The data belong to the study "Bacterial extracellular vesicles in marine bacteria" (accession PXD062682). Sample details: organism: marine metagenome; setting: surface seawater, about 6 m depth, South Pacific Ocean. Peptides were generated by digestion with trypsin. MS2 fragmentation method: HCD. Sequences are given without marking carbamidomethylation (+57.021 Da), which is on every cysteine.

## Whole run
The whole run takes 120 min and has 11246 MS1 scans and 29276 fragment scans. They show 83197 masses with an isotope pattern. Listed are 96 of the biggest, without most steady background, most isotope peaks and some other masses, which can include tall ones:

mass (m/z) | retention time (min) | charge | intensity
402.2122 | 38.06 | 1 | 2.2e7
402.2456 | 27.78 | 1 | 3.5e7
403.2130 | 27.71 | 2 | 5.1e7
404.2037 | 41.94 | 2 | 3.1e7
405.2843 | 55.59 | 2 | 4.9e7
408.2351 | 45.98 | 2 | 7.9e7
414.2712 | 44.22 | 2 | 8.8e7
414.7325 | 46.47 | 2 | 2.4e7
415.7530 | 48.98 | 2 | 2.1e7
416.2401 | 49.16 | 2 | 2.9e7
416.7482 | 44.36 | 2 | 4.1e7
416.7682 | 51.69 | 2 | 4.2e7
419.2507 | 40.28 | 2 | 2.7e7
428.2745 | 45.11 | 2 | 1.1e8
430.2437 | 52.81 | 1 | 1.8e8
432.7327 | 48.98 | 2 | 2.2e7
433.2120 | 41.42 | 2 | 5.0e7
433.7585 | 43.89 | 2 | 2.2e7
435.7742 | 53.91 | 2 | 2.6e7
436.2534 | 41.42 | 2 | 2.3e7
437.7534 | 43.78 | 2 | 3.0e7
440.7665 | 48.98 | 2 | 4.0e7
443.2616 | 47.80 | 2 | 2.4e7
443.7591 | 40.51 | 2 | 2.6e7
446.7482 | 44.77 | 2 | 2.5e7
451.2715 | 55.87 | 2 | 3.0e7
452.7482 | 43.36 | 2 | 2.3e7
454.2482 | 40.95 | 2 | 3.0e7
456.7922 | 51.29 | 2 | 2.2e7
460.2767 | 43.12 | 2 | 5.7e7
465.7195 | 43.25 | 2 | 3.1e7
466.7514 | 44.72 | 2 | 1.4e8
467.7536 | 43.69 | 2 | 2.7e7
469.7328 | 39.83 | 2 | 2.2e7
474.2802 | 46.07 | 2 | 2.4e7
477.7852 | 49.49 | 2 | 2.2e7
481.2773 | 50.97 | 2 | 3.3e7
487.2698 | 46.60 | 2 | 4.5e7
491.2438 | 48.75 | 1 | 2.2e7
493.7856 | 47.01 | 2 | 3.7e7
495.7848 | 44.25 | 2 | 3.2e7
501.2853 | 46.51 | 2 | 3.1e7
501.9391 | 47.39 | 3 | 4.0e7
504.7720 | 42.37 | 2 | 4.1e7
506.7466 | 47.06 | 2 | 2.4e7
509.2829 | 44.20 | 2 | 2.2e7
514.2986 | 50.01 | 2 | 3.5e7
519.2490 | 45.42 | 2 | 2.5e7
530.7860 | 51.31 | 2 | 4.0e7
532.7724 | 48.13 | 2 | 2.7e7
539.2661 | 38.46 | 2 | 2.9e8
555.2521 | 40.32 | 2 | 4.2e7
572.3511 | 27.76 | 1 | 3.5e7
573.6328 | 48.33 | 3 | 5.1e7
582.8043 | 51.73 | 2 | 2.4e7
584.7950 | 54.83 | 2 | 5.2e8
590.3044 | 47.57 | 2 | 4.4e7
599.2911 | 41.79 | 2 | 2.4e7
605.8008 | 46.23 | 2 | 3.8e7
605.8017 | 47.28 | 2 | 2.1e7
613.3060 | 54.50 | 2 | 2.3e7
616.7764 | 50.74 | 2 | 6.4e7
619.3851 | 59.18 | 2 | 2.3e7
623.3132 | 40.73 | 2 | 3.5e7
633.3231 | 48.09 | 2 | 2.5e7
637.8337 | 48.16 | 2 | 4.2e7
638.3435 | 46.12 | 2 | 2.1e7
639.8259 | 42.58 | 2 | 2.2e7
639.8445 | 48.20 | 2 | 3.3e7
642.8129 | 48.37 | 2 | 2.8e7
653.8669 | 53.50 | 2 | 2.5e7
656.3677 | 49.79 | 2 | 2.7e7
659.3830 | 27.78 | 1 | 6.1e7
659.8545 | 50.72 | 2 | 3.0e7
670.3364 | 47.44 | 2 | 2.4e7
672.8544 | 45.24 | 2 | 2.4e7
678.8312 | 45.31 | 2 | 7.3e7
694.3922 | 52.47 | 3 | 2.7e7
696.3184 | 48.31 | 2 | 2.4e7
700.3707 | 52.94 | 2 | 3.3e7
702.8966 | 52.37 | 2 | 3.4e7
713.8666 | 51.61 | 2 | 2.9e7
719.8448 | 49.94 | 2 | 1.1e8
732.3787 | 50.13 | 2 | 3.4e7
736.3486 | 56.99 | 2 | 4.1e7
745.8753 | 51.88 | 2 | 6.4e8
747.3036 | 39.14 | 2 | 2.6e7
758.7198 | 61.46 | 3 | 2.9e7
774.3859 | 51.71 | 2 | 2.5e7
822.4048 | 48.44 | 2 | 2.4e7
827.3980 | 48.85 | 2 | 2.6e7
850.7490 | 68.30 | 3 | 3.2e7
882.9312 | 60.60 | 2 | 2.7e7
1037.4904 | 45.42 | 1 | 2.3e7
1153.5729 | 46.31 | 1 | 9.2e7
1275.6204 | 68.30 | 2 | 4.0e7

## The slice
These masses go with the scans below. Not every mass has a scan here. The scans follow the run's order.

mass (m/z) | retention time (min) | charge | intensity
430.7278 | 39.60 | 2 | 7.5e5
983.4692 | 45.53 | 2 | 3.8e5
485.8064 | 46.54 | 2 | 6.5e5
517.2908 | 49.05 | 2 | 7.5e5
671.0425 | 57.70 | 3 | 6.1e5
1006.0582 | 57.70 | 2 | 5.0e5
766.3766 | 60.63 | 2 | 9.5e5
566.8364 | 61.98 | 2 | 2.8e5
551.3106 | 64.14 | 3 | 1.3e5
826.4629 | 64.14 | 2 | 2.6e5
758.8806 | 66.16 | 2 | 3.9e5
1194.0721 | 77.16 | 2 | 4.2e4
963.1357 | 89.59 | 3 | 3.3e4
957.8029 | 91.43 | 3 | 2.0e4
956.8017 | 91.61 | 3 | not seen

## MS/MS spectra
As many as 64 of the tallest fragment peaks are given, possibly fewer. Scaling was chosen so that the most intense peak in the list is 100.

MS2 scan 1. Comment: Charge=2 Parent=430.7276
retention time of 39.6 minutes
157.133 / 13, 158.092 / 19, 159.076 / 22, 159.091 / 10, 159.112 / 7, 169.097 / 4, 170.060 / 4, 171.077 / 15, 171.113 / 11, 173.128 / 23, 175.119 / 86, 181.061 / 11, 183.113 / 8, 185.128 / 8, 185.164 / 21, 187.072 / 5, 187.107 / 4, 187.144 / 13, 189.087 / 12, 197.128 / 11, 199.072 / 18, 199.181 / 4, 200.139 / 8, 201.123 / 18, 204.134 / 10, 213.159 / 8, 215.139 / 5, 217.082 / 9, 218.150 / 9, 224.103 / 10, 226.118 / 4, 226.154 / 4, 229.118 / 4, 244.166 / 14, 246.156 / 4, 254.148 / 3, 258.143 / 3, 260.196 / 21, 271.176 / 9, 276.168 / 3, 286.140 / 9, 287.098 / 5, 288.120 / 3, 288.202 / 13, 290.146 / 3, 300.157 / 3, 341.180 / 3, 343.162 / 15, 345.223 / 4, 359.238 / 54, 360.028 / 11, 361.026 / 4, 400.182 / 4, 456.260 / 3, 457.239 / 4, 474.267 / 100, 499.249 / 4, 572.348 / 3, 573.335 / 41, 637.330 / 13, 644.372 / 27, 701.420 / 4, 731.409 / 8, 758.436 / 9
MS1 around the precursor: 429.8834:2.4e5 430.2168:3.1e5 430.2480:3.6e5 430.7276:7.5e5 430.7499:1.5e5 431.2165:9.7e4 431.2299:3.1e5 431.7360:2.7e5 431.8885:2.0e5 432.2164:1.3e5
Suggested sequence: ESAVDAIR
P(correct): 0.99
Assigned peaks:
157.133 / 13 [int AI-CO], 158.092 / 19 [y1-NH3], 159.076 / 22 [int SA], 159.091 / 10 [unknown], 159.112 / 7 [unknown], 169.097 / 4 [unknown], 170.060 / 4 [unknown], 171.077 / 15 [unknown], 171.113 / 11 [int AV], 173.128 / 23 [unknown], 175.119 / 86 [y1], 181.061 / 11 [unknown], 183.113 / 8 [unknown], 185.128 / 8 [int AI], 185.164 / 21 [unknown], 187.072 / 5 [int DA], 187.107 / 4 [unknown], 187.144 / 13 [unknown], 189.087 / 12 [a2], 197.128 / 11 [unknown], 199.072 / 18 [b2-H2O], 199.181 / 4 [unknown], 200.139 / 8 [unknown], 201.123 / 18 [unknown], 204.134 / 10 [unknown], 213.159 / 8 [unknown], 215.139 / 5 [unknown], 217.082 / 9 [b2], 218.150 / 9 [unknown], 224.103 / 10 [unknown], 226.118 / 4 [unknown], 226.154 / 4 [unknown], 229.118 / 4 [unknown], 244.166 / 14 [unknown], 246.156 / 4 [unknown], 254.148 / 3 [unknown], 258.143 / 3 [int SAV], 260.196 / 21 [unknown], 271.176 / 9 [y2-NH3], 276.168 / 3 [unknown], 286.140 / 9 [int AVD], 287.098 / 5 [unknown], 288.120 / 3 [b3], 288.202 / 13 [y2], 290.146 / 3 [unknown], 300.157 / 3 [int DAI], 341.180 / 3 [unknown], 343.162 / 15 [unknown], 345.223 / 4 [unknown], 359.238 / 54 [y3], 360.028 / 11 [unknown], 361.026 / 4 [unknown], 400.182 / 4 [unknown], 456.260 / 3 [y4-H2O], 457.239 / 4 [y4-NH3], 474.267 / 100 [y4], 499.249 / 4 [unknown], 572.348 / 3 [unknown], 573.335 / 41 [y5], 637.330 / 13 [unknown], 644.372 / 27 [y6], 701.420 / 4 [unknown], 731.409 / 8 [y7], 758.436 / 9 [unknown]

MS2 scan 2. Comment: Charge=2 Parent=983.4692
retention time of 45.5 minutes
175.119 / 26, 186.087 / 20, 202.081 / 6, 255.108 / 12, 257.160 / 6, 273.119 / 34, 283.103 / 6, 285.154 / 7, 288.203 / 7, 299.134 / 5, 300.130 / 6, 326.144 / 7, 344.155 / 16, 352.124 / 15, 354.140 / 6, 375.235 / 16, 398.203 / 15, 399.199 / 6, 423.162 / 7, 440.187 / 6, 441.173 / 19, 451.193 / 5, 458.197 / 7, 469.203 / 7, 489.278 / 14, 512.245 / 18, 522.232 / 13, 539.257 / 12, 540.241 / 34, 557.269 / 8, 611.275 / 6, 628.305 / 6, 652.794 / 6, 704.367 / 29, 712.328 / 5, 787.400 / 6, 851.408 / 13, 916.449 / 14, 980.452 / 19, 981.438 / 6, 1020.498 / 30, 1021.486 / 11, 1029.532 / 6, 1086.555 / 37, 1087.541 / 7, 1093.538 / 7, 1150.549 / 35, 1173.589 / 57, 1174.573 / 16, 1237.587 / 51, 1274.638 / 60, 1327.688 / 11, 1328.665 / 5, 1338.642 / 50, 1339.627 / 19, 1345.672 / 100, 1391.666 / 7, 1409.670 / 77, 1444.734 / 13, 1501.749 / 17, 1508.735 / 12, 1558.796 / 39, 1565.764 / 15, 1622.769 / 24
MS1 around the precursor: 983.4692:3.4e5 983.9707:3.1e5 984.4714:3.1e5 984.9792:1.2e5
Suggested sequence: ASNAGGVATSGLEM[Oxidation]SQNSLR
P(correct): 0.99
Assigned peaks:
175.119 / 26 [y1], 186.087 / 20 [int NA], 202.081 / 6 [int SN], 255.108 / 12 [b3-H2O], 257.160 / 6 [unknown], 273.119 / 34 [b3], 283.103 / 6 [unknown], 285.154 / 7 [int AGGV], 288.203 / 7 [y2], 299.134 / 5 [unknown], 300.130 / 6 [int NAGG], 326.144 / 7 [b4-H2O], 344.155 / 16 [b4], 352.124 / 15 [unknown], 354.140 / 6 [unknown], 375.235 / 16 [y3], 398.203 / 15 [unknown], 399.199 / 6 [unknown], 423.162 / 7 [unknown], 440.187 / 6 [b6-H2O], 441.173 / 19 [b6-NH3], 451.193 / 5 [unknown], 458.197 / 7 [b6], 469.203 / 7 [unknown], 489.278 / 14 [y4], 512.245 / 18 [unknown], 522.232 / 13 [unknown], 539.257 / 12 [b7-H2O], 540.241 / 34 [b7-NH3], 557.269 / 8 [b7], 611.275 / 6 [b8-NH3], 628.305 / 6 [b8], 652.794 / 6 [unknown], 704.367 / 29 [y6], 712.328 / 5 [b9-NH3], 787.400 / 6 [y7-CH4SO], 851.408 / 13 [y7], 916.449 / 14 [y8-CH4SO], 980.452 / 19 [y8], 981.438 / 6 [unknown], 1020.498 / 30 [unknown], 1021.486 / 11 [unknown], 1029.532 / 6 [y9-CH4SO], 1086.555 / 37 [y10-CH4SO], 1087.541 / 7 [unknown], 1093.538 / 7 [y9], 1150.549 / 35 [y10], 1173.589 / 57 [y11-CH4SO], 1174.573 / 16 [unknown], 1237.587 / 51 [y11], 1274.638 / 60 [y12-CH4SO], 1327.688 / 11 [unknown], 1328.665 / 5 [unknown], 1338.642 / 50 [y12], 1339.627 / 19 [unknown], 1345.672 / 100 [y13-CH4SO], 1391.666 / 7 [y13-H2O], 1409.670 / 77 [y13], 1444.734 / 13 [y14-CH4SO], 1501.749 / 17 [unknown], 1508.735 / 12 [y14], 1558.796 / 39 [unknown], 1565.764 / 15 [y15], 1622.769 / 24 [y16]

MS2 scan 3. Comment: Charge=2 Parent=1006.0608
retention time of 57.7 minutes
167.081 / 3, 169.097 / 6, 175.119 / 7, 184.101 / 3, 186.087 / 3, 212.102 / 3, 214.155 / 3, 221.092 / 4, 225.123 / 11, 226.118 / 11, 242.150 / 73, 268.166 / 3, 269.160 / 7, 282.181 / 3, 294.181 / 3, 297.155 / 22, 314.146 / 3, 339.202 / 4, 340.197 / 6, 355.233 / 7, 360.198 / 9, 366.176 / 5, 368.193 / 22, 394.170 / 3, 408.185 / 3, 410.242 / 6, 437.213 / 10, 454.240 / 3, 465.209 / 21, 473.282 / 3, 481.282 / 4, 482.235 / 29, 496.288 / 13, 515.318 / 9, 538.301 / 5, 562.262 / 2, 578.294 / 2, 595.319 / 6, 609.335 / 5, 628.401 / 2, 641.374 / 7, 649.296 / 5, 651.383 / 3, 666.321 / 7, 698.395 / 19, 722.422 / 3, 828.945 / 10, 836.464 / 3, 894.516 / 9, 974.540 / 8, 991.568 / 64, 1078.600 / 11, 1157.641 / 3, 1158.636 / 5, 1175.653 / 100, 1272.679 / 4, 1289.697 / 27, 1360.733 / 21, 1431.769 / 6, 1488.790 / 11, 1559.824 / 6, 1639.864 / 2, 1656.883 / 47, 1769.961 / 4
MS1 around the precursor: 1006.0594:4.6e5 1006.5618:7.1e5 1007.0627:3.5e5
Suggested sequence: LQIPAGAANPSPPVGPALGQR
P(correct): 0.99
Assigned peaks:
167.081 / 3 [unknown], 169.097 / 6 [int PA], 175.119 / 7 [y1], 184.101 / 3 [unknown], 186.087 / 3 [int AN], 212.102 / 3 [int NP], 214.155 / 3 [a2], 221.092 / 4 [unknown], 225.123 / 11 [b2-NH3], 226.118 / 11 [int PAG], 242.150 / 73 [b2], 268.166 / 3 [unknown], 269.160 / 7 [unknown], 282.181 / 3 [int IPA], 294.181 / 3 [int PPV], 297.155 / 22 [int PAGA], 314.146 / 3 [int GAAN], 339.202 / 4 [int QIP], 340.197 / 6 [unknown], 355.233 / 7 [b3], 360.198 / 9 [y3], 366.176 / 5 [unknown], 368.193 / 22 [int PAGAA], 394.170 / 3 [unknown], 408.185 / 3 [unknown], 410.242 / 6 [int QIPA], 437.213 / 10 [unknown], 454.240 / 3 [unknown], 465.209 / 21 [unknown], 473.282 / 3 [y4], 481.282 / 4 [unknown], 482.235 / 29 [int PAGAAN], 496.288 / 13 [y10²⁺], 515.318 / 9 [unknown], 538.301 / 5 [unknown], 562.262 / 2 [unknown], 578.294 / 2 [unknown], 595.319 / 6 [unknown], 609.335 / 5 [unknown], 628.401 / 2 [unknown], 641.374 / 7 [y6], 649.296 / 5 [unknown], 651.383 / 3 [b7], 666.321 / 7 [unknown], 698.395 / 19 [y7], 722.422 / 3 [b8], 828.945 / 10 [y18²⁺], 836.464 / 3 [b9], 894.516 / 9 [y9], 974.540 / 8 [y10-NH3], 991.568 / 64 [y10], 1078.600 / 11 [y11], 1157.641 / 3 [y12-H2O], 1158.636 / 5 [y12-NH3], 1175.653 / 100 [y12], 1272.679 / 4 [y13-NH3], 1289.697 / 27 [y13], 1360.733 / 21 [y14], 1431.769 / 6 [y15], 1488.790 / 11 [y16], 1559.824 / 6 [y17], 1639.864 / 2 [y18-NH3], 1656.883 / 47 [y18], 1769.961 / 4 [y19]

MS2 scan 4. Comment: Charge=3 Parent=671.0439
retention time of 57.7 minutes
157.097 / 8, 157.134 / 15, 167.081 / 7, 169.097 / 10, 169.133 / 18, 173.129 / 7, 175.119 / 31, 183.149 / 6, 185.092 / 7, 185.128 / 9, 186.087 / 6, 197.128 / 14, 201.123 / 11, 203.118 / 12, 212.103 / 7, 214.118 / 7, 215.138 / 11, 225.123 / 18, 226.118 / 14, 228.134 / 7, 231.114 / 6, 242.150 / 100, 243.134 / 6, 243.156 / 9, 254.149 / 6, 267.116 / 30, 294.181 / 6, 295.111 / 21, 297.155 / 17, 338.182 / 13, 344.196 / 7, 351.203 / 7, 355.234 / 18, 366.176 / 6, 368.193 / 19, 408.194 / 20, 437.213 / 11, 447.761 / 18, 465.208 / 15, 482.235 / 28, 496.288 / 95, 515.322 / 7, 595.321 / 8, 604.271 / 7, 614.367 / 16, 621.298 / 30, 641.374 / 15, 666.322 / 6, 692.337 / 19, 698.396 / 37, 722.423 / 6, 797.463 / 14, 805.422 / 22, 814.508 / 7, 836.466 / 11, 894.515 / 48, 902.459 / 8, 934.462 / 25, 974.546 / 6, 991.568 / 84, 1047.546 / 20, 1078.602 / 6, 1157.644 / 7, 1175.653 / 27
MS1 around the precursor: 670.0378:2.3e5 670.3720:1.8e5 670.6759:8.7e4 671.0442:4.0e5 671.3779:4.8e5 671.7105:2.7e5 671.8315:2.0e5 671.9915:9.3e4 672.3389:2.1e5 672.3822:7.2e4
Same neutral mass as scan 3, at another charge and at about the same time. Shared peaks include that scan's y1, y6, y7, y9, y10, y10²⁺, y11 and y12.
Suggested sequence: LQIPAGAANPSPPVGPALGQR
P(correct): 0.99
Assigned peaks:
157.097 / 8 [int VG], 157.134 / 15 [int AL-CO], 167.081 / 7 [int PS-H2O], 169.097 / 10 [int PA], 169.133 / 18 [int PV-CO], 173.129 / 7 [unknown], 175.119 / 31 [y1], 183.149 / 6 [unknown], 185.092 / 7 [int PS], 185.128 / 9 [int AL], 186.087 / 6 [int AN], 197.128 / 14 [int PV], 201.123 / 11 [unknown], 203.118 / 12 [unknown], 212.103 / 7 [int NP], 214.118 / 7 [unknown], 215.138 / 11 [unknown], 225.123 / 18 [b2-NH3], 226.118 / 14 [int PAG], 228.134 / 7 [unknown], 231.114 / 6 [unknown], 242.150 / 100 [b2], 243.134 / 6 [unknown], 243.156 / 9 [unknown], 254.149 / 6 [int PVG], 267.116 / 30 [unknown], 294.181 / 6 [int PPV], 295.111 / 21 [unknown], 297.155 / 17 [int PAGA], 338.182 / 13 [unknown], 344.196 / 7 [unknown], 351.203 / 7 [int PPVG], 355.234 / 18 [b3], 366.176 / 6 [unknown], 368.193 / 19 [int PAGAA], 408.194 / 20 [unknown], 437.213 / 11 [unknown], 447.761 / 18 [y9²⁺], 465.208 / 15 [unknown], 482.235 / 28 [int PAGAAN], 496.288 / 95 [y10²⁺], 515.322 / 7 [unknown], 595.321 / 8 [unknown], 604.271 / 7 [unknown], 614.367 / 16 [unknown], 621.298 / 30 [unknown], 641.374 / 15 [y6], 666.322 / 6 [unknown], 692.337 / 19 [unknown], 698.396 / 37 [y7], 722.423 / 6 [b8], 797.463 / 14 [y8], 805.422 / 22 [unknown], 814.508 / 7 [unknown], 836.466 / 11 [b9], 894.515 / 48 [y9], 902.459 / 8 [unknown], 934.462 / 25 [unknown], 974.546 / 6 [y10-NH3], 991.568 / 84 [y10], 1047.546 / 20 [unknown], 1078.602 / 6 [y11], 1157.644 / 7 [y12-H2O], 1175.653 / 27 [y12]

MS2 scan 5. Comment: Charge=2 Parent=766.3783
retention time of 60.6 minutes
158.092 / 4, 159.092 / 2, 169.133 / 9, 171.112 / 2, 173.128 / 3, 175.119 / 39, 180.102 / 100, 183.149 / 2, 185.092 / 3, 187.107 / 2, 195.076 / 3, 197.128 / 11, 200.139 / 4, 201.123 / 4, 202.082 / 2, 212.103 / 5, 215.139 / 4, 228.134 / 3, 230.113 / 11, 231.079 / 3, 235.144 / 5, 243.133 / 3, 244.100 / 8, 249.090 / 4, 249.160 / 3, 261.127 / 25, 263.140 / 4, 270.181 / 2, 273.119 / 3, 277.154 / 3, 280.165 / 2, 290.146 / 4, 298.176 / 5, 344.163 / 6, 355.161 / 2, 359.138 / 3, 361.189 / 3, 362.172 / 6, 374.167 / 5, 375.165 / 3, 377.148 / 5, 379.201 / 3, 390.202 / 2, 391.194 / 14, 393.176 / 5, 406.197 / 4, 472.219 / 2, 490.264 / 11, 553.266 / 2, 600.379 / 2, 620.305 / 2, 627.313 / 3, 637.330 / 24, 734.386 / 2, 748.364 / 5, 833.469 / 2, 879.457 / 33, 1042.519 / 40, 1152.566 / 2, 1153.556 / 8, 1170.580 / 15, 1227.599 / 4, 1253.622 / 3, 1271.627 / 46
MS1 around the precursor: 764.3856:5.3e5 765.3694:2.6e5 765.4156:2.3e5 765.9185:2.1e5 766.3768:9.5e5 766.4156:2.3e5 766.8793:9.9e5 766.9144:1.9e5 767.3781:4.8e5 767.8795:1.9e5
Suggested sequence: LM[Oxidation]TQYLEFVTDR
P(correct): 0.99
Assigned peaks:
158.092 / 4 [y1-NH3], 159.092 / 2 [unknown], 169.133 / 9 [unknown], 171.112 / 2 [unknown], 173.128 / 3 [int VT-CO], 175.119 / 39 [y1], 180.102 / 100 [unknown], 183.149 / 2 [unknown], 185.092 / 3 [unknown], 187.107 / 2 [unknown], 195.076 / 3 [unknown], 197.128 / 11 [b2-CH4SO], 200.139 / 4 [unknown], 201.123 / 4 [int VT], 202.082 / 2 [unknown], 212.103 / 5 [int TQ-H2O], 215.139 / 4 [int LE-CO], 228.134 / 3 [unknown], 230.113 / 11 [int TQ], 231.079 / 3 [int M[Oxidation]T-H2O], 235.144 / 5 [unknown], 243.133 / 3 [int LE], 244.100 / 8 [unknown], 249.090 / 4 [int M[Oxidation]T], 249.160 / 3 [int YL-CO], 261.127 / 25 [b2], 263.140 / 4 [unknown], 270.181 / 2 [unknown], 273.119 / 3 [y2-NH3], 277.154 / 3 [int YL], 280.165 / 2 [unknown], 290.146 / 4 [y2], 298.176 / 5 [b3-CH4SO], 344.163 / 6 [b3-H2O], 355.161 / 2 [unknown], 359.138 / 3 [int M[Oxidation]TQ-H2O], 361.189 / 3 [unknown], 362.172 / 6 [b3], 374.167 / 5 [y3-NH3], 375.165 / 3 [int TQY-H2O], 377.148 / 5 [int M[Oxidation]TQ], 379.201 / 3 [unknown], 390.202 / 2 [int LEF], 391.194 / 14 [y3], 393.176 / 5 [int TQY], 406.197 / 4 [int YLE], 472.219 / 2 [b4-H2O], 490.264 / 11 [y4], 553.266 / 2 [int YLEF], 600.379 / 2 [unknown], 620.305 / 2 [y5-NH3], 627.313 / 3 [y10-H2O²⁺], 637.330 / 24 [y5], 734.386 / 2 [unknown], 748.364 / 5 [b6-H2O], 833.469 / 2 [unknown], 879.457 / 33 [y7], 1042.519 / 40 [y8], 1152.566 / 2 [y9-H2O], 1153.556 / 8 [y9-NH3], 1170.580 / 15 [y9], 1227.599 / 4 [unknown], 1253.622 / 3 [y10-H2O], 1271.627 / 46 [y10]

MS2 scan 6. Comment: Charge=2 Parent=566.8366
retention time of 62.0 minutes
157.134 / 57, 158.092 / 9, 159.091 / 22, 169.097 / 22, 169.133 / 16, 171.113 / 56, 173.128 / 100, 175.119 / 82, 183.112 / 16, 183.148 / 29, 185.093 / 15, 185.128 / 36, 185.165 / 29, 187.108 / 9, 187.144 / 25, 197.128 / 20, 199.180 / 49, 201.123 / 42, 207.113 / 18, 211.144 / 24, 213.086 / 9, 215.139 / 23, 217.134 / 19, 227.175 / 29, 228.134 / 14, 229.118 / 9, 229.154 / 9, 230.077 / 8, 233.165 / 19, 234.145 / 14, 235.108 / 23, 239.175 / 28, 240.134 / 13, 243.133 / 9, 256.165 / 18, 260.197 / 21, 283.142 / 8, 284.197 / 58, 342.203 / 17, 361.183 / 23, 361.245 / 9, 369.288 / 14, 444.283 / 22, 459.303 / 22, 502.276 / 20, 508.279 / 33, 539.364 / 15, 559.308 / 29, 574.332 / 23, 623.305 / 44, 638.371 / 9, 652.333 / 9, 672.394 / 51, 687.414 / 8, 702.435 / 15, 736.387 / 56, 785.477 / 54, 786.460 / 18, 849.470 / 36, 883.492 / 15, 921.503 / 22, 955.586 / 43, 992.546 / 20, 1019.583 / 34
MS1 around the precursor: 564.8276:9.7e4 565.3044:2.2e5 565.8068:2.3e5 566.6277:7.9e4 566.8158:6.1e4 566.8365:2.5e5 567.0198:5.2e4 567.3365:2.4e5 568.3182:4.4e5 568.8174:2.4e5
Suggested sequence: IGLLLDM[Oxidation]TLK
P(correct): 0.99
Assigned peaks:
157.134 / 57 [unknown], 158.092 / 9 [unknown], 159.091 / 22 [unknown], 169.097 / 22 [unknown], 169.133 / 16 [unknown], 171.113 / 56 [b2], 173.128 / 100 [unknown], 175.119 / 82 [unknown], 183.112 / 16 [unknown], 183.148 / 29 [unknown], 185.093 / 15 [unknown], 185.128 / 36 [unknown], 185.165 / 29 [unknown], 187.108 / 9 [unknown], 187.144 / 25 [unknown], 197.128 / 20 [unknown], 199.180 / 49 [unknown], 201.123 / 42 [unknown], 207.113 / 18 [unknown], 211.144 / 24 [unknown], 213.086 / 9 [unknown], 215.139 / 23 [unknown], 217.134 / 19 [unknown], 227.175 / 29 [unknown], 228.134 / 14 [unknown], 229.118 / 9 [unknown], 229.154 / 9 [unknown], 230.077 / 8 [unknown], 233.165 / 19 [unknown], 234.145 / 14 [unknown], 235.108 / 23 [unknown], 239.175 / 28 [unknown], 240.134 / 13 [unknown], 243.133 / 9 [unknown], 256.165 / 18 [unknown], 260.197 / 21 [y2], 283.142 / 8 [unknown], 284.197 / 58 [b3], 342.203 / 17 [int LLD], 361.183 / 23 [unknown], 361.245 / 9 [y3], 369.288 / 14 [unknown], 444.283 / 22 [y4-CH4SO], 459.303 / 22 [unknown], 502.276 / 20 [unknown], 508.279 / 33 [y4], 539.364 / 15 [unknown], 559.308 / 29 [y5-CH4SO], 574.332 / 23 [unknown], 623.305 / 44 [y5], 638.371 / 9 [unknown], 652.333 / 9 [unknown], 672.394 / 51 [y6-CH4SO], 687.414 / 8 [unknown], 702.435 / 15 [unknown], 736.387 / 56 [y6], 785.477 / 54 [y7-CH4SO], 786.460 / 18 [unknown], 849.470 / 36 [y7], 883.492 / 15 [unknown], 921.503 / 22 [unknown], 955.586 / 43 [y9-CH4SO], 992.546 / 20 [unknown], 1019.583 / 34 [y9]

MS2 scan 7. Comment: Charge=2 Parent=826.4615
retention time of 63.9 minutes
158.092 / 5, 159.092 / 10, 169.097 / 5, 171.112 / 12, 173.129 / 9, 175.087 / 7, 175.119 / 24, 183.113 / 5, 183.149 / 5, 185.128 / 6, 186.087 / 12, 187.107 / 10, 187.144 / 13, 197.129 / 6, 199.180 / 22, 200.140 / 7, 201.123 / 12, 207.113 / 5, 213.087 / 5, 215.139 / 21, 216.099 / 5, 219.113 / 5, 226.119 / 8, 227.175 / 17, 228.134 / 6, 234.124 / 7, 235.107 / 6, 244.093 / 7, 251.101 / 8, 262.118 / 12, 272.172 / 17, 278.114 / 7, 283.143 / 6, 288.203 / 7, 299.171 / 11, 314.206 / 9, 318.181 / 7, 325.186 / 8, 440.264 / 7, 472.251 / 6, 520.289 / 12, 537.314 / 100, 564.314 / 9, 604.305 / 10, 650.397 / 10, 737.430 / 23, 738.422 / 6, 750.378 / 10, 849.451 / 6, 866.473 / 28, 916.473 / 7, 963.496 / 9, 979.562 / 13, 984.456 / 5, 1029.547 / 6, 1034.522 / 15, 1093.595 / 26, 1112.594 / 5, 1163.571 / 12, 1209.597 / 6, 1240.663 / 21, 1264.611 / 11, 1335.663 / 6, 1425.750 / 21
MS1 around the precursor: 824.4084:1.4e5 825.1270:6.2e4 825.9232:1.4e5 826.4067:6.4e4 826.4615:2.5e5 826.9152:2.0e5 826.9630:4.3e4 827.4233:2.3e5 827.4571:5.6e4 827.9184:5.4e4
Suggested sequence: ILGQFNLESIPPAPR
P(correct): 0.99
Assigned peaks:
158.092 / 5 [y1-NH3], 159.092 / 10 [unknown], 169.097 / 5 [int PA], 171.112 / 12 [int LG], 173.129 / 9 [int SI-CO], 175.087 / 7 [unknown], 175.119 / 24 [y1], 183.113 / 5 [int SI-H2O], 183.149 / 5 [unknown], 185.128 / 6 [unknown], 186.087 / 12 [int GQ], 187.107 / 10 [unknown], 187.144 / 13 [unknown], 197.129 / 6 [unknown], 199.180 / 22 [a2], 200.140 / 7 [int NL-CO], 201.123 / 12 [int SI], 207.113 / 5 [unknown], 213.087 / 5 [unknown], 215.139 / 21 [unknown], 216.099 / 5 [unknown], 219.113 / 5 [unknown], 226.119 / 8 [unknown], 227.175 / 17 [b2], 228.134 / 6 [int NL], 234.124 / 7 [int FN-CO], 235.107 / 6 [unknown], 244.093 / 7 [unknown], 251.101 / 8 [unknown], 262.118 / 12 [int FN], 272.172 / 17 [y2], 278.114 / 7 [unknown], 283.143 / 6 [unknown], 288.203 / 7 [unknown], 299.171 / 11 [int LGQ], 314.206 / 9 [unknown], 318.181 / 7 [unknown], 325.186 / 8 [unknown], 440.264 / 7 [y4], 472.251 / 6 [unknown], 520.289 / 12 [y5-NH3], 537.314 / 100 [y5], 564.314 / 9 [unknown], 604.305 / 10 [unknown], 650.397 / 10 [y6], 737.430 / 23 [y7], 738.422 / 6 [unknown], 750.378 / 10 [unknown], 849.451 / 6 [y8-NH3], 866.473 / 28 [y8], 916.473 / 7 [unknown], 963.496 / 9 [unknown], 979.562 / 13 [y9], 984.456 / 5 [unknown], 1029.547 / 6 [unknown], 1034.522 / 15 [unknown], 1093.595 / 26 [y10], 1112.594 / 5 [unknown], 1163.571 / 12 [unknown], 1209.597 / 6 [unknown], 1240.663 / 21 [y11], 1264.611 / 11 [unknown], 1335.663 / 6 [unknown], 1425.750 / 21 [y13]

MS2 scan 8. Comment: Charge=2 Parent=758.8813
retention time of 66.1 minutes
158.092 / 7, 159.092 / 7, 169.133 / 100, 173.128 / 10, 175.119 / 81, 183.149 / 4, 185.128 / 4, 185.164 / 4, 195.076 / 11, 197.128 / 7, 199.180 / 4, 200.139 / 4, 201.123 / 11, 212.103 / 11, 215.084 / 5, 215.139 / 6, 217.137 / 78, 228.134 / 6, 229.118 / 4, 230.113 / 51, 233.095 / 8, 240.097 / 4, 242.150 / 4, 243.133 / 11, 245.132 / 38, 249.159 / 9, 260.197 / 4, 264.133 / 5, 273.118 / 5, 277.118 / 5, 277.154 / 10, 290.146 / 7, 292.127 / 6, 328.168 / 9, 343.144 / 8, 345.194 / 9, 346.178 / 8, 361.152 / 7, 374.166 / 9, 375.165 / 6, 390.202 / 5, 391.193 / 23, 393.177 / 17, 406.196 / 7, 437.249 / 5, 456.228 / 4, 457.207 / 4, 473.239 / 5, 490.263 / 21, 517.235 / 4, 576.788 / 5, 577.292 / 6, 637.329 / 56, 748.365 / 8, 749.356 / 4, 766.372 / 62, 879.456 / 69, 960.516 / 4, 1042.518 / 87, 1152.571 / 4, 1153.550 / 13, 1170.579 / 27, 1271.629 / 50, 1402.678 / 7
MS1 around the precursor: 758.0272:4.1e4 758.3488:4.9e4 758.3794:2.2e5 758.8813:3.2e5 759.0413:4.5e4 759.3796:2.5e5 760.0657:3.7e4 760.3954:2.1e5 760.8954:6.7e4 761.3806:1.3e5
Suggested sequence: LMTQYLEFVTDR picked at isotope +1
P(correct): 0.99
Assigned peaks:
158.092 / 7 [y1-NH3], 159.092 / 7 [unknown], 169.133 / 100 [unknown], 173.128 / 10 [int VT-CO], 175.119 / 81 [y1], 183.149 / 4 [unknown], 185.128 / 4 [unknown], 185.164 / 4 [unknown], 195.076 / 11 [unknown], 197.128 / 7 [unknown], 199.180 / 4 [unknown], 200.139 / 4 [unknown], 201.123 / 11 [int VT], 212.103 / 11 [int TQ-H2O], 215.084 / 5 [int MT-H2O], 215.139 / 6 [int LE-CO], 217.137 / 78 [a2], 228.134 / 6 [unknown], 229.118 / 4 [unknown], 230.113 / 51 [int TQ], 233.095 / 8 [int MT], 240.097 / 4 [unknown], 242.150 / 4 [unknown], 243.133 / 11 [int LE], 245.132 / 38 [b2], 249.159 / 9 [int YL-CO], 260.197 / 4 [unknown], 264.133 / 5 [int QY-CO], 273.118 / 5 [y2-NH3], 277.118 / 5 [int EF], 277.154 / 10 [int YL], 290.146 / 7 [y2], 292.127 / 6 [int QY], 328.168 / 9 [b3-H2O], 343.144 / 8 [int MTQ-H2O], 345.194 / 9 [unknown], 346.178 / 8 [b3], 361.152 / 7 [int MTQ], 374.166 / 9 [y3-NH3], 375.165 / 6 [int TQY-H2O], 390.202 / 5 [int LEF], 391.193 / 23 [y3], 393.177 / 17 [int TQY], 406.196 / 7 [int YLE], 437.249 / 5 [unknown], 456.228 / 4 [b4-H2O], 457.207 / 4 [b4-NH3], 473.239 / 5 [y4-NH3], 490.263 / 21 [y4], 517.235 / 4 [unknown], 576.788 / 5 [y9-H2O²⁺], 577.292 / 6 [y9-H2O²⁺ isotope], 637.329 / 56 [y5], 748.365 / 8 [y6-H2O], 749.356 / 4 [unknown], 766.372 / 62 [y6], 879.456 / 69 [y7], 960.516 / 4 [unknown], 1042.518 / 87 [y8], 1152.571 / 4 [y9-H2O], 1153.550 / 13 [y9-NH3], 1170.579 / 27 [y9], 1271.629 / 50 [y10], 1402.678 / 7 [y11]

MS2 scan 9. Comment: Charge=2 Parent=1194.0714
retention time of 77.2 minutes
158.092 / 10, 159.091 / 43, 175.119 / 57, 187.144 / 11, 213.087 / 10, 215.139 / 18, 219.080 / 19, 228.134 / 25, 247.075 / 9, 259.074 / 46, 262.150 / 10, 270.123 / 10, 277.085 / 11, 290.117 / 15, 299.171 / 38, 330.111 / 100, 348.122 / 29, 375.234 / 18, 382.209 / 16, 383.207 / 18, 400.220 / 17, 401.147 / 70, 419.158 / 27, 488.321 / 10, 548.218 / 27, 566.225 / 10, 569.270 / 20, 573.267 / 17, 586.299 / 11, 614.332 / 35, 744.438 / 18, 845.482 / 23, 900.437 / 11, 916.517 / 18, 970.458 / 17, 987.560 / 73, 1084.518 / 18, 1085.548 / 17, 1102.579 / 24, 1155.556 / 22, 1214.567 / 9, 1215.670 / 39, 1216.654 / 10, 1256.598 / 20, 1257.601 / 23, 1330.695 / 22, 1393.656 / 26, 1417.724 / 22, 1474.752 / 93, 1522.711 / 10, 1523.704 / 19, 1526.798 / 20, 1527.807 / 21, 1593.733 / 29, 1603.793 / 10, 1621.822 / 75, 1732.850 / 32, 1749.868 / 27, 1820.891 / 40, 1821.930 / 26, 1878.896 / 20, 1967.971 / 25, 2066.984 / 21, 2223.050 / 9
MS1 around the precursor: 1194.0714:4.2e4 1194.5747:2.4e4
Suggested sequence: EM[Oxidation]AAFAQFGSDLDAATQQLLSR picked at isotope +1
P(correct): 0.99
Assigned peaks:
158.092 / 10 [y1-NH3], 159.091 / 43 [unknown], 175.119 / 57 [y1], 187.144 / 11 [unknown], 213.087 / 10 [b2-CH4SO], 215.139 / 18 [unknown], 219.080 / 19 [int M[Oxidation]A], 228.134 / 25 [unknown], 247.075 / 9 [unknown], 259.074 / 46 [b2-H2O], 262.150 / 10 [y2], 270.123 / 10 [unknown], 277.085 / 11 [b2], 290.117 / 15 [int M[Oxidation]AA], 299.171 / 38 [unknown], 330.111 / 100 [b3-H2O], 348.122 / 29 [b3], 375.234 / 18 [y3], 382.209 / 16 [unknown], 383.207 / 18 [unknown], 400.220 / 17 [unknown], 401.147 / 70 [b4-H2O], 419.158 / 27 [b4], 488.321 / 10 [y4], 548.218 / 27 [b5-H2O], 566.225 / 10 [b5], 569.270 / 20 [unknown], 573.267 / 17 [b6-CH4SO], 586.299 / 11 [unknown], 614.332 / 35 [unknown], 744.438 / 18 [y6], 845.482 / 23 [y7], 900.437 / 11 [unknown], 916.517 / 18 [y8], 970.458 / 17 [unknown], 987.560 / 73 [y9], 1084.518 / 18 [unknown], 1085.548 / 17 [y10-NH3], 1102.579 / 24 [y10], 1155.556 / 22 [unknown], 1214.567 / 9 [unknown], 1215.670 / 39 [y11], 1216.654 / 10 [unknown], 1256.598 / 20 [unknown], 1257.601 / 23 [unknown], 1330.695 / 22 [y12], 1393.656 / 26 [unknown], 1417.724 / 22 [y13], 1474.752 / 93 [y14], 1522.711 / 10 [unknown], 1523.704 / 19 [unknown], 1526.798 / 20 [unknown], 1527.807 / 21 [unknown], 1593.733 / 29 [unknown], 1603.793 / 10 [y15-H2O], 1621.822 / 75 [y15], 1732.850 / 32 [y16-NH3], 1749.868 / 27 [y16], 1820.891 / 40 [y17], 1821.930 / 26 [unknown], 1878.896 / 20 [unknown], 1967.971 / 25 [y18], 2066.984 / 21 [unknown], 2223.050 / 9 [unknown]

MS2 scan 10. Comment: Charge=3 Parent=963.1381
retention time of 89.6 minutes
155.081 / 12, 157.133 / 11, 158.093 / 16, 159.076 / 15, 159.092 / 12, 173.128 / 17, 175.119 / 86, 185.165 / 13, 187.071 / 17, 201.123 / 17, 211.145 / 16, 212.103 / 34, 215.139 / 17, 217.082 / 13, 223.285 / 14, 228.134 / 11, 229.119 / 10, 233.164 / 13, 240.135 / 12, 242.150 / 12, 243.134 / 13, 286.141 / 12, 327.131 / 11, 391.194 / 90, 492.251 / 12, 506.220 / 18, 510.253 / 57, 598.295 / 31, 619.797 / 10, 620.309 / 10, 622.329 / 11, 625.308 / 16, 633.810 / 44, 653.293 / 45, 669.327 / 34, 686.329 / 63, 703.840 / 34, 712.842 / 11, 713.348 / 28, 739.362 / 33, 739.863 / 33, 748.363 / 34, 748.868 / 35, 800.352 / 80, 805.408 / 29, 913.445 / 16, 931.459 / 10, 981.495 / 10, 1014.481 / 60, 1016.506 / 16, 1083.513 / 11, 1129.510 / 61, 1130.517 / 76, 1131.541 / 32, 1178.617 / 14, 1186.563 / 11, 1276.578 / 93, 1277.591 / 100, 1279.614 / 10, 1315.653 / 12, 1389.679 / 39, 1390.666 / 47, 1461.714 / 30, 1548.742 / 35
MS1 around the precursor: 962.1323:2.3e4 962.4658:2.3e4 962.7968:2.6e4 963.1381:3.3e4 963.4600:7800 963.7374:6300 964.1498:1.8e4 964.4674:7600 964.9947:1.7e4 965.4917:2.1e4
Suggested sequence: VM[Oxidation]RPGEPPTVDAASALFDTLFFDSER picked at isotope +3
P(correct): 0.90
Other candidates: VMRP[Oxidation]GEPPTVDAASALFDTLFFDSER picked at isotope +3 (prob. 0.05)
Same sequence; the site is what is uncertain.
Assigned peaks, assuming the first:
155.081 / 12 [int PG], 157.133 / 11 [unknown], 158.093 / 16 [y1-NH3], 159.076 / 15 [int AS], 159.092 / 12 [unknown], 173.128 / 17 [int TV-CO], 175.119 / 86 [y1], 185.165 / 13 [unknown], 187.071 / 17 [int GE], 201.123 / 17 [int TV], 211.145 / 16 [unknown], 212.103 / 34 [unknown], 215.139 / 17 [int TL], 217.082 / 13 [int DT], 223.285 / 14 [unknown], 228.134 / 11 [unknown], 229.119 / 10 [unknown], 233.164 / 13 [unknown], 240.135 / 12 [unknown], 242.150 / 12 [unknown], 243.134 / 13 [unknown], 286.141 / 12 [int VDA], 327.131 / 11 [unknown], 391.194 / 90 [y3], 492.251 / 12 [unknown], 506.220 / 18 [y4], 510.253 / 57 [int PPTVD], 598.295 / 31 [b11²⁺], 619.797 / 10 [unknown], 620.309 / 10 [unknown], 622.329 / 11 [b6-CH4SO], 625.308 / 16 [b12-NH3²⁺], 633.810 / 44 [b12²⁺], 653.293 / 45 [y5], 669.327 / 34 [b13²⁺], 686.329 / 63 [b6], 703.840 / 34 [b14-H2O²⁺], 712.842 / 11 [b14²⁺], 713.348 / 28 [b14²⁺ isotope], 739.362 / 33 [b15-H2O²⁺], 739.863 / 33 [b15-NH3²⁺], 748.363 / 34 [b15²⁺], 748.868 / 35 [b15²⁺ isotope], 800.352 / 80 [y6], 805.408 / 29 [unknown], 913.445 / 16 [y7], 931.459 / 10 [unknown], 981.495 / 10 [b9], 1014.481 / 60 [y8], 1016.506 / 16 [unknown], 1083.513 / 11 [unknown], 1129.510 / 61 [y9], 1130.517 / 76 [y9 isotope], 1131.541 / 32 [unknown], 1178.617 / 14 [unknown], 1186.563 / 11 [unknown], 1276.578 / 93 [y10], 1277.591 / 100 [y10 isotope], 1279.614 / 10 [unknown], 1315.653 / 12 [unknown], 1389.679 / 39 [y11], 1390.666 / 47 [unknown], 1461.714 / 30 [unknown], 1548.742 / 35 [unknown]

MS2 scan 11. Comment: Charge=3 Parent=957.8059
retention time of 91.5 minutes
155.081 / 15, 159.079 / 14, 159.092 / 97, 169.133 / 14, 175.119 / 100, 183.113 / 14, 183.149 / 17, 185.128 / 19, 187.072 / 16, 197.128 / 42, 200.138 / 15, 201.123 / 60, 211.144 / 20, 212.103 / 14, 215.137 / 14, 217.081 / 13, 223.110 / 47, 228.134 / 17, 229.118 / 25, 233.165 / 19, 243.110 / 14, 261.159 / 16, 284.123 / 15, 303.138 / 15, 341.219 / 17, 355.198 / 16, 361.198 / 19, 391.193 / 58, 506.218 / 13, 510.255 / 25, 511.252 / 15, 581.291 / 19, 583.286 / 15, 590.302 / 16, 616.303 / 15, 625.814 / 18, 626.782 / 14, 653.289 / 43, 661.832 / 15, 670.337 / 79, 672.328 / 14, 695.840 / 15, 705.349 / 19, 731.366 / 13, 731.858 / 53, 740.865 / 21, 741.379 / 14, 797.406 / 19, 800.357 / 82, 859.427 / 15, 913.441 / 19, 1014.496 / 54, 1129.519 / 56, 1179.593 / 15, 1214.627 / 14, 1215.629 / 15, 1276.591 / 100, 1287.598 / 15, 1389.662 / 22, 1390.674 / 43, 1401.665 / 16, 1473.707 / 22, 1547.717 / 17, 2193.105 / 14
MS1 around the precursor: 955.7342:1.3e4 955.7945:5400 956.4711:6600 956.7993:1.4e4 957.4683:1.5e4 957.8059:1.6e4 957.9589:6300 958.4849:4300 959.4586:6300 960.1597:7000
Suggested sequence: VMRPGEPPTVDAASALFDTLFFDSER picked at isotope +3
P(correct): 0.99
Assigned peaks:
155.081 / 15 [int PG], 159.079 / 14 [unknown], 159.092 / 97 [unknown], 169.133 / 14 [unknown], 175.119 / 100 [y1], 183.113 / 14 [int TV-H2O], 183.149 / 17 [unknown], 185.128 / 19 [int AL], 187.072 / 16 [int GE], 197.128 / 42 [int TL-H2O], 200.138 / 15 [unknown], 201.123 / 60 [int TV], 211.144 / 20 [unknown], 212.103 / 14 [unknown], 215.137 / 14 [int TL], 217.081 / 13 [int DT], 223.110 / 47 [unknown], 228.134 / 17 [unknown], 229.118 / 25 [unknown], 233.165 / 19 [int LF-CO], 243.110 / 14 [unknown], 261.159 / 16 [int LF], 284.123 / 15 [int PGE], 303.138 / 15 [unknown], 341.219 / 17 [unknown], 355.198 / 16 [unknown], 361.198 / 19 [unknown], 391.193 / 58 [y3], 506.218 / 13 [y4], 510.255 / 25 [int PPTVD], 511.252 / 15 [unknown], 581.291 / 19 [b11-H2O²⁺], 583.286 / 15 [unknown], 590.302 / 16 [b11²⁺], 616.303 / 15 [unknown], 625.814 / 18 [b12²⁺], 626.782 / 14 [unknown], 653.289 / 43 [y5], 661.832 / 15 [unknown], 670.337 / 79 [b6], 672.328 / 14 [unknown], 695.840 / 15 [b14-H2O²⁺], 705.349 / 19 [unknown], 731.366 / 13 [b15-H2O²⁺], 731.858 / 53 [b15-NH3²⁺], 740.865 / 21 [unknown], 741.379 / 14 [unknown], 797.406 / 19 [unknown], 800.357 / 82 [y6], 859.427 / 15 [unknown], 913.441 / 19 [y7], 1014.496 / 54 [y8], 1129.519 / 56 [y9], 1179.593 / 15 [b11], 1214.627 / 14 [unknown], 1215.629 / 15 [unknown], 1276.591 / 100 [y10], 1287.598 / 15 [unknown], 1389.662 / 22 [y11], 1390.674 / 43 [b14-H2O], 1401.665 / 16 [unknown], 1473.707 / 22 [unknown], 1547.717 / 17 [y13], 2193.105 / 14 [unknown]

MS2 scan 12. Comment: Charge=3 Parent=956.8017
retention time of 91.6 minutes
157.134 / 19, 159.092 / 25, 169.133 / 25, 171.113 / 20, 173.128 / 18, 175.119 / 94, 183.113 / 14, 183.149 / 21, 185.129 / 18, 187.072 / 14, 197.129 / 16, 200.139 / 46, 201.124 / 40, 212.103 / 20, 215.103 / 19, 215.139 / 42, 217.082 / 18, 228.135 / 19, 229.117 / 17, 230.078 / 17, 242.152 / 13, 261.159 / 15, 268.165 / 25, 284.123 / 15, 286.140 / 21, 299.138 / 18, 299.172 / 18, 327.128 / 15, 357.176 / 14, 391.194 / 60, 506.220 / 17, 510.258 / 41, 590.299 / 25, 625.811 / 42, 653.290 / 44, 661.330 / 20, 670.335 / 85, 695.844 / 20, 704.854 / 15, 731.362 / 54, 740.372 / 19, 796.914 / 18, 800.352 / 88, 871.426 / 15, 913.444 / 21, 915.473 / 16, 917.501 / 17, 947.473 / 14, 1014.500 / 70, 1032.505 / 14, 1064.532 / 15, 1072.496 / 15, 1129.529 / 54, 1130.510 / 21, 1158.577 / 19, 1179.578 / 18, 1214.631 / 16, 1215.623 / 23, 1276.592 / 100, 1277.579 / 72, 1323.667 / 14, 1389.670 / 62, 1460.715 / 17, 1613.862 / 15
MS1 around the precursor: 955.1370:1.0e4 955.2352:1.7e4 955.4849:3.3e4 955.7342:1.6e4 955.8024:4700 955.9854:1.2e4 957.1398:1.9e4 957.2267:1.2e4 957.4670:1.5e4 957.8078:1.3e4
Suggested sequence: VMRPGEPPTVDAASALFDTLFFDSER
P(correct): 0.99
Assigned peaks:
157.134 / 19 [int AL-CO], 159.092 / 25 [unknown], 169.133 / 25 [unknown], 171.113 / 20 [unknown], 173.128 / 18 [int TV-CO], 175.119 / 94 [y1], 183.113 / 14 [int TV-H2O], 183.149 / 21 [unknown], 185.129 / 18 [int AL], 187.072 / 14 [int GE], 197.129 / 16 [int TL-H2O], 200.139 / 46 [unknown], 201.124 / 40 [int TV], 212.103 / 20 [unknown], 215.103 / 19 [int VD], 215.139 / 42 [int TL], 217.082 / 18 [int DT], 228.135 / 19 [unknown], 229.117 / 17 [unknown], 230.078 / 17 [unknown], 242.152 / 13 [unknown], 261.159 / 15 [int LF], 268.165 / 25 [unknown], 284.123 / 15 [int PGE], 286.140 / 21 [int VDA], 299.138 / 18 [unknown], 299.172 / 18 [unknown], 327.128 / 15 [unknown], 357.176 / 14 [int VDAA], 391.194 / 60 [y3], 506.220 / 17 [y4], 510.258 / 41 [int PPTVD], 590.299 / 25 [b11²⁺], 625.811 / 42 [b12²⁺], 653.290 / 44 [y5], 661.330 / 20 [b13²⁺], 670.335 / 85 [b6], 695.844 / 20 [b14-H2O²⁺], 704.854 / 15 [b14²⁺], 731.362 / 54 [b15-H2O²⁺], 740.372 / 19 [b15²⁺], 796.914 / 18 [b16²⁺], 800.352 / 88 [y6], 871.426 / 15 [unknown], 913.444 / 21 [y7], 915.473 / 16 [unknown], 917.501 / 17 [unknown], 947.473 / 14 [b9-H2O], 1014.500 / 70 [y8], 1032.505 / 14 [unknown], 1064.532 / 15 [unknown], 1072.496 / 15 [unknown], 1129.529 / 54 [y9], 1130.510 / 21 [unknown], 1158.577 / 19 [unknown], 1179.578 / 18 [b11], 1214.631 / 16 [unknown], 1215.623 / 23 [unknown], 1276.592 / 100 [y10], 1277.579 / 72 [unknown], 1323.667 / 14 [unknown], 1389.670 / 62 [y11], 1460.715 / 17 [y12], 1613.862 / 15 [unknown]

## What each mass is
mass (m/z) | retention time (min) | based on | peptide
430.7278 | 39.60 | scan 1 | ESAVDAIR
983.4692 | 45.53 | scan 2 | ASNAGGVATSGLEM[Oxidation]SQNSLR
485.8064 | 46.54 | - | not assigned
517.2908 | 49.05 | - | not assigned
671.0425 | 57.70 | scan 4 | LQIPAGAANPSPPVGPALGQR
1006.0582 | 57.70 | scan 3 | LQIPAGAANPSPPVGPALGQR
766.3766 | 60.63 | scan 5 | LM[Oxidation]TQYLEFVTDR
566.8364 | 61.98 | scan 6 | IGLLLDM[Oxidation]TLK
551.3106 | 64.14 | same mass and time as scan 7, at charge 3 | ILGQFNLESIPPAPR
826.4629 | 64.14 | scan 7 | ILGQFNLESIPPAPR
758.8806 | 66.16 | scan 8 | LMTQYLEFVTDR picked at isotope +1
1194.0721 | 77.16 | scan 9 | EM[Oxidation]AAFAQFGSDLDAATQQLLSR picked at isotope +1
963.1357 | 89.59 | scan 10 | VM[Oxidation]RPGEPPTVDAASALFDTLFFDSER picked at isotope +3 (site uncertain)
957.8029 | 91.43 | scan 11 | VMRPGEPPTVDAASALFDTLFFDSER picked at isotope +3
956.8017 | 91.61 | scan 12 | VMRPGEPPTVDAASALFDTLFFDSER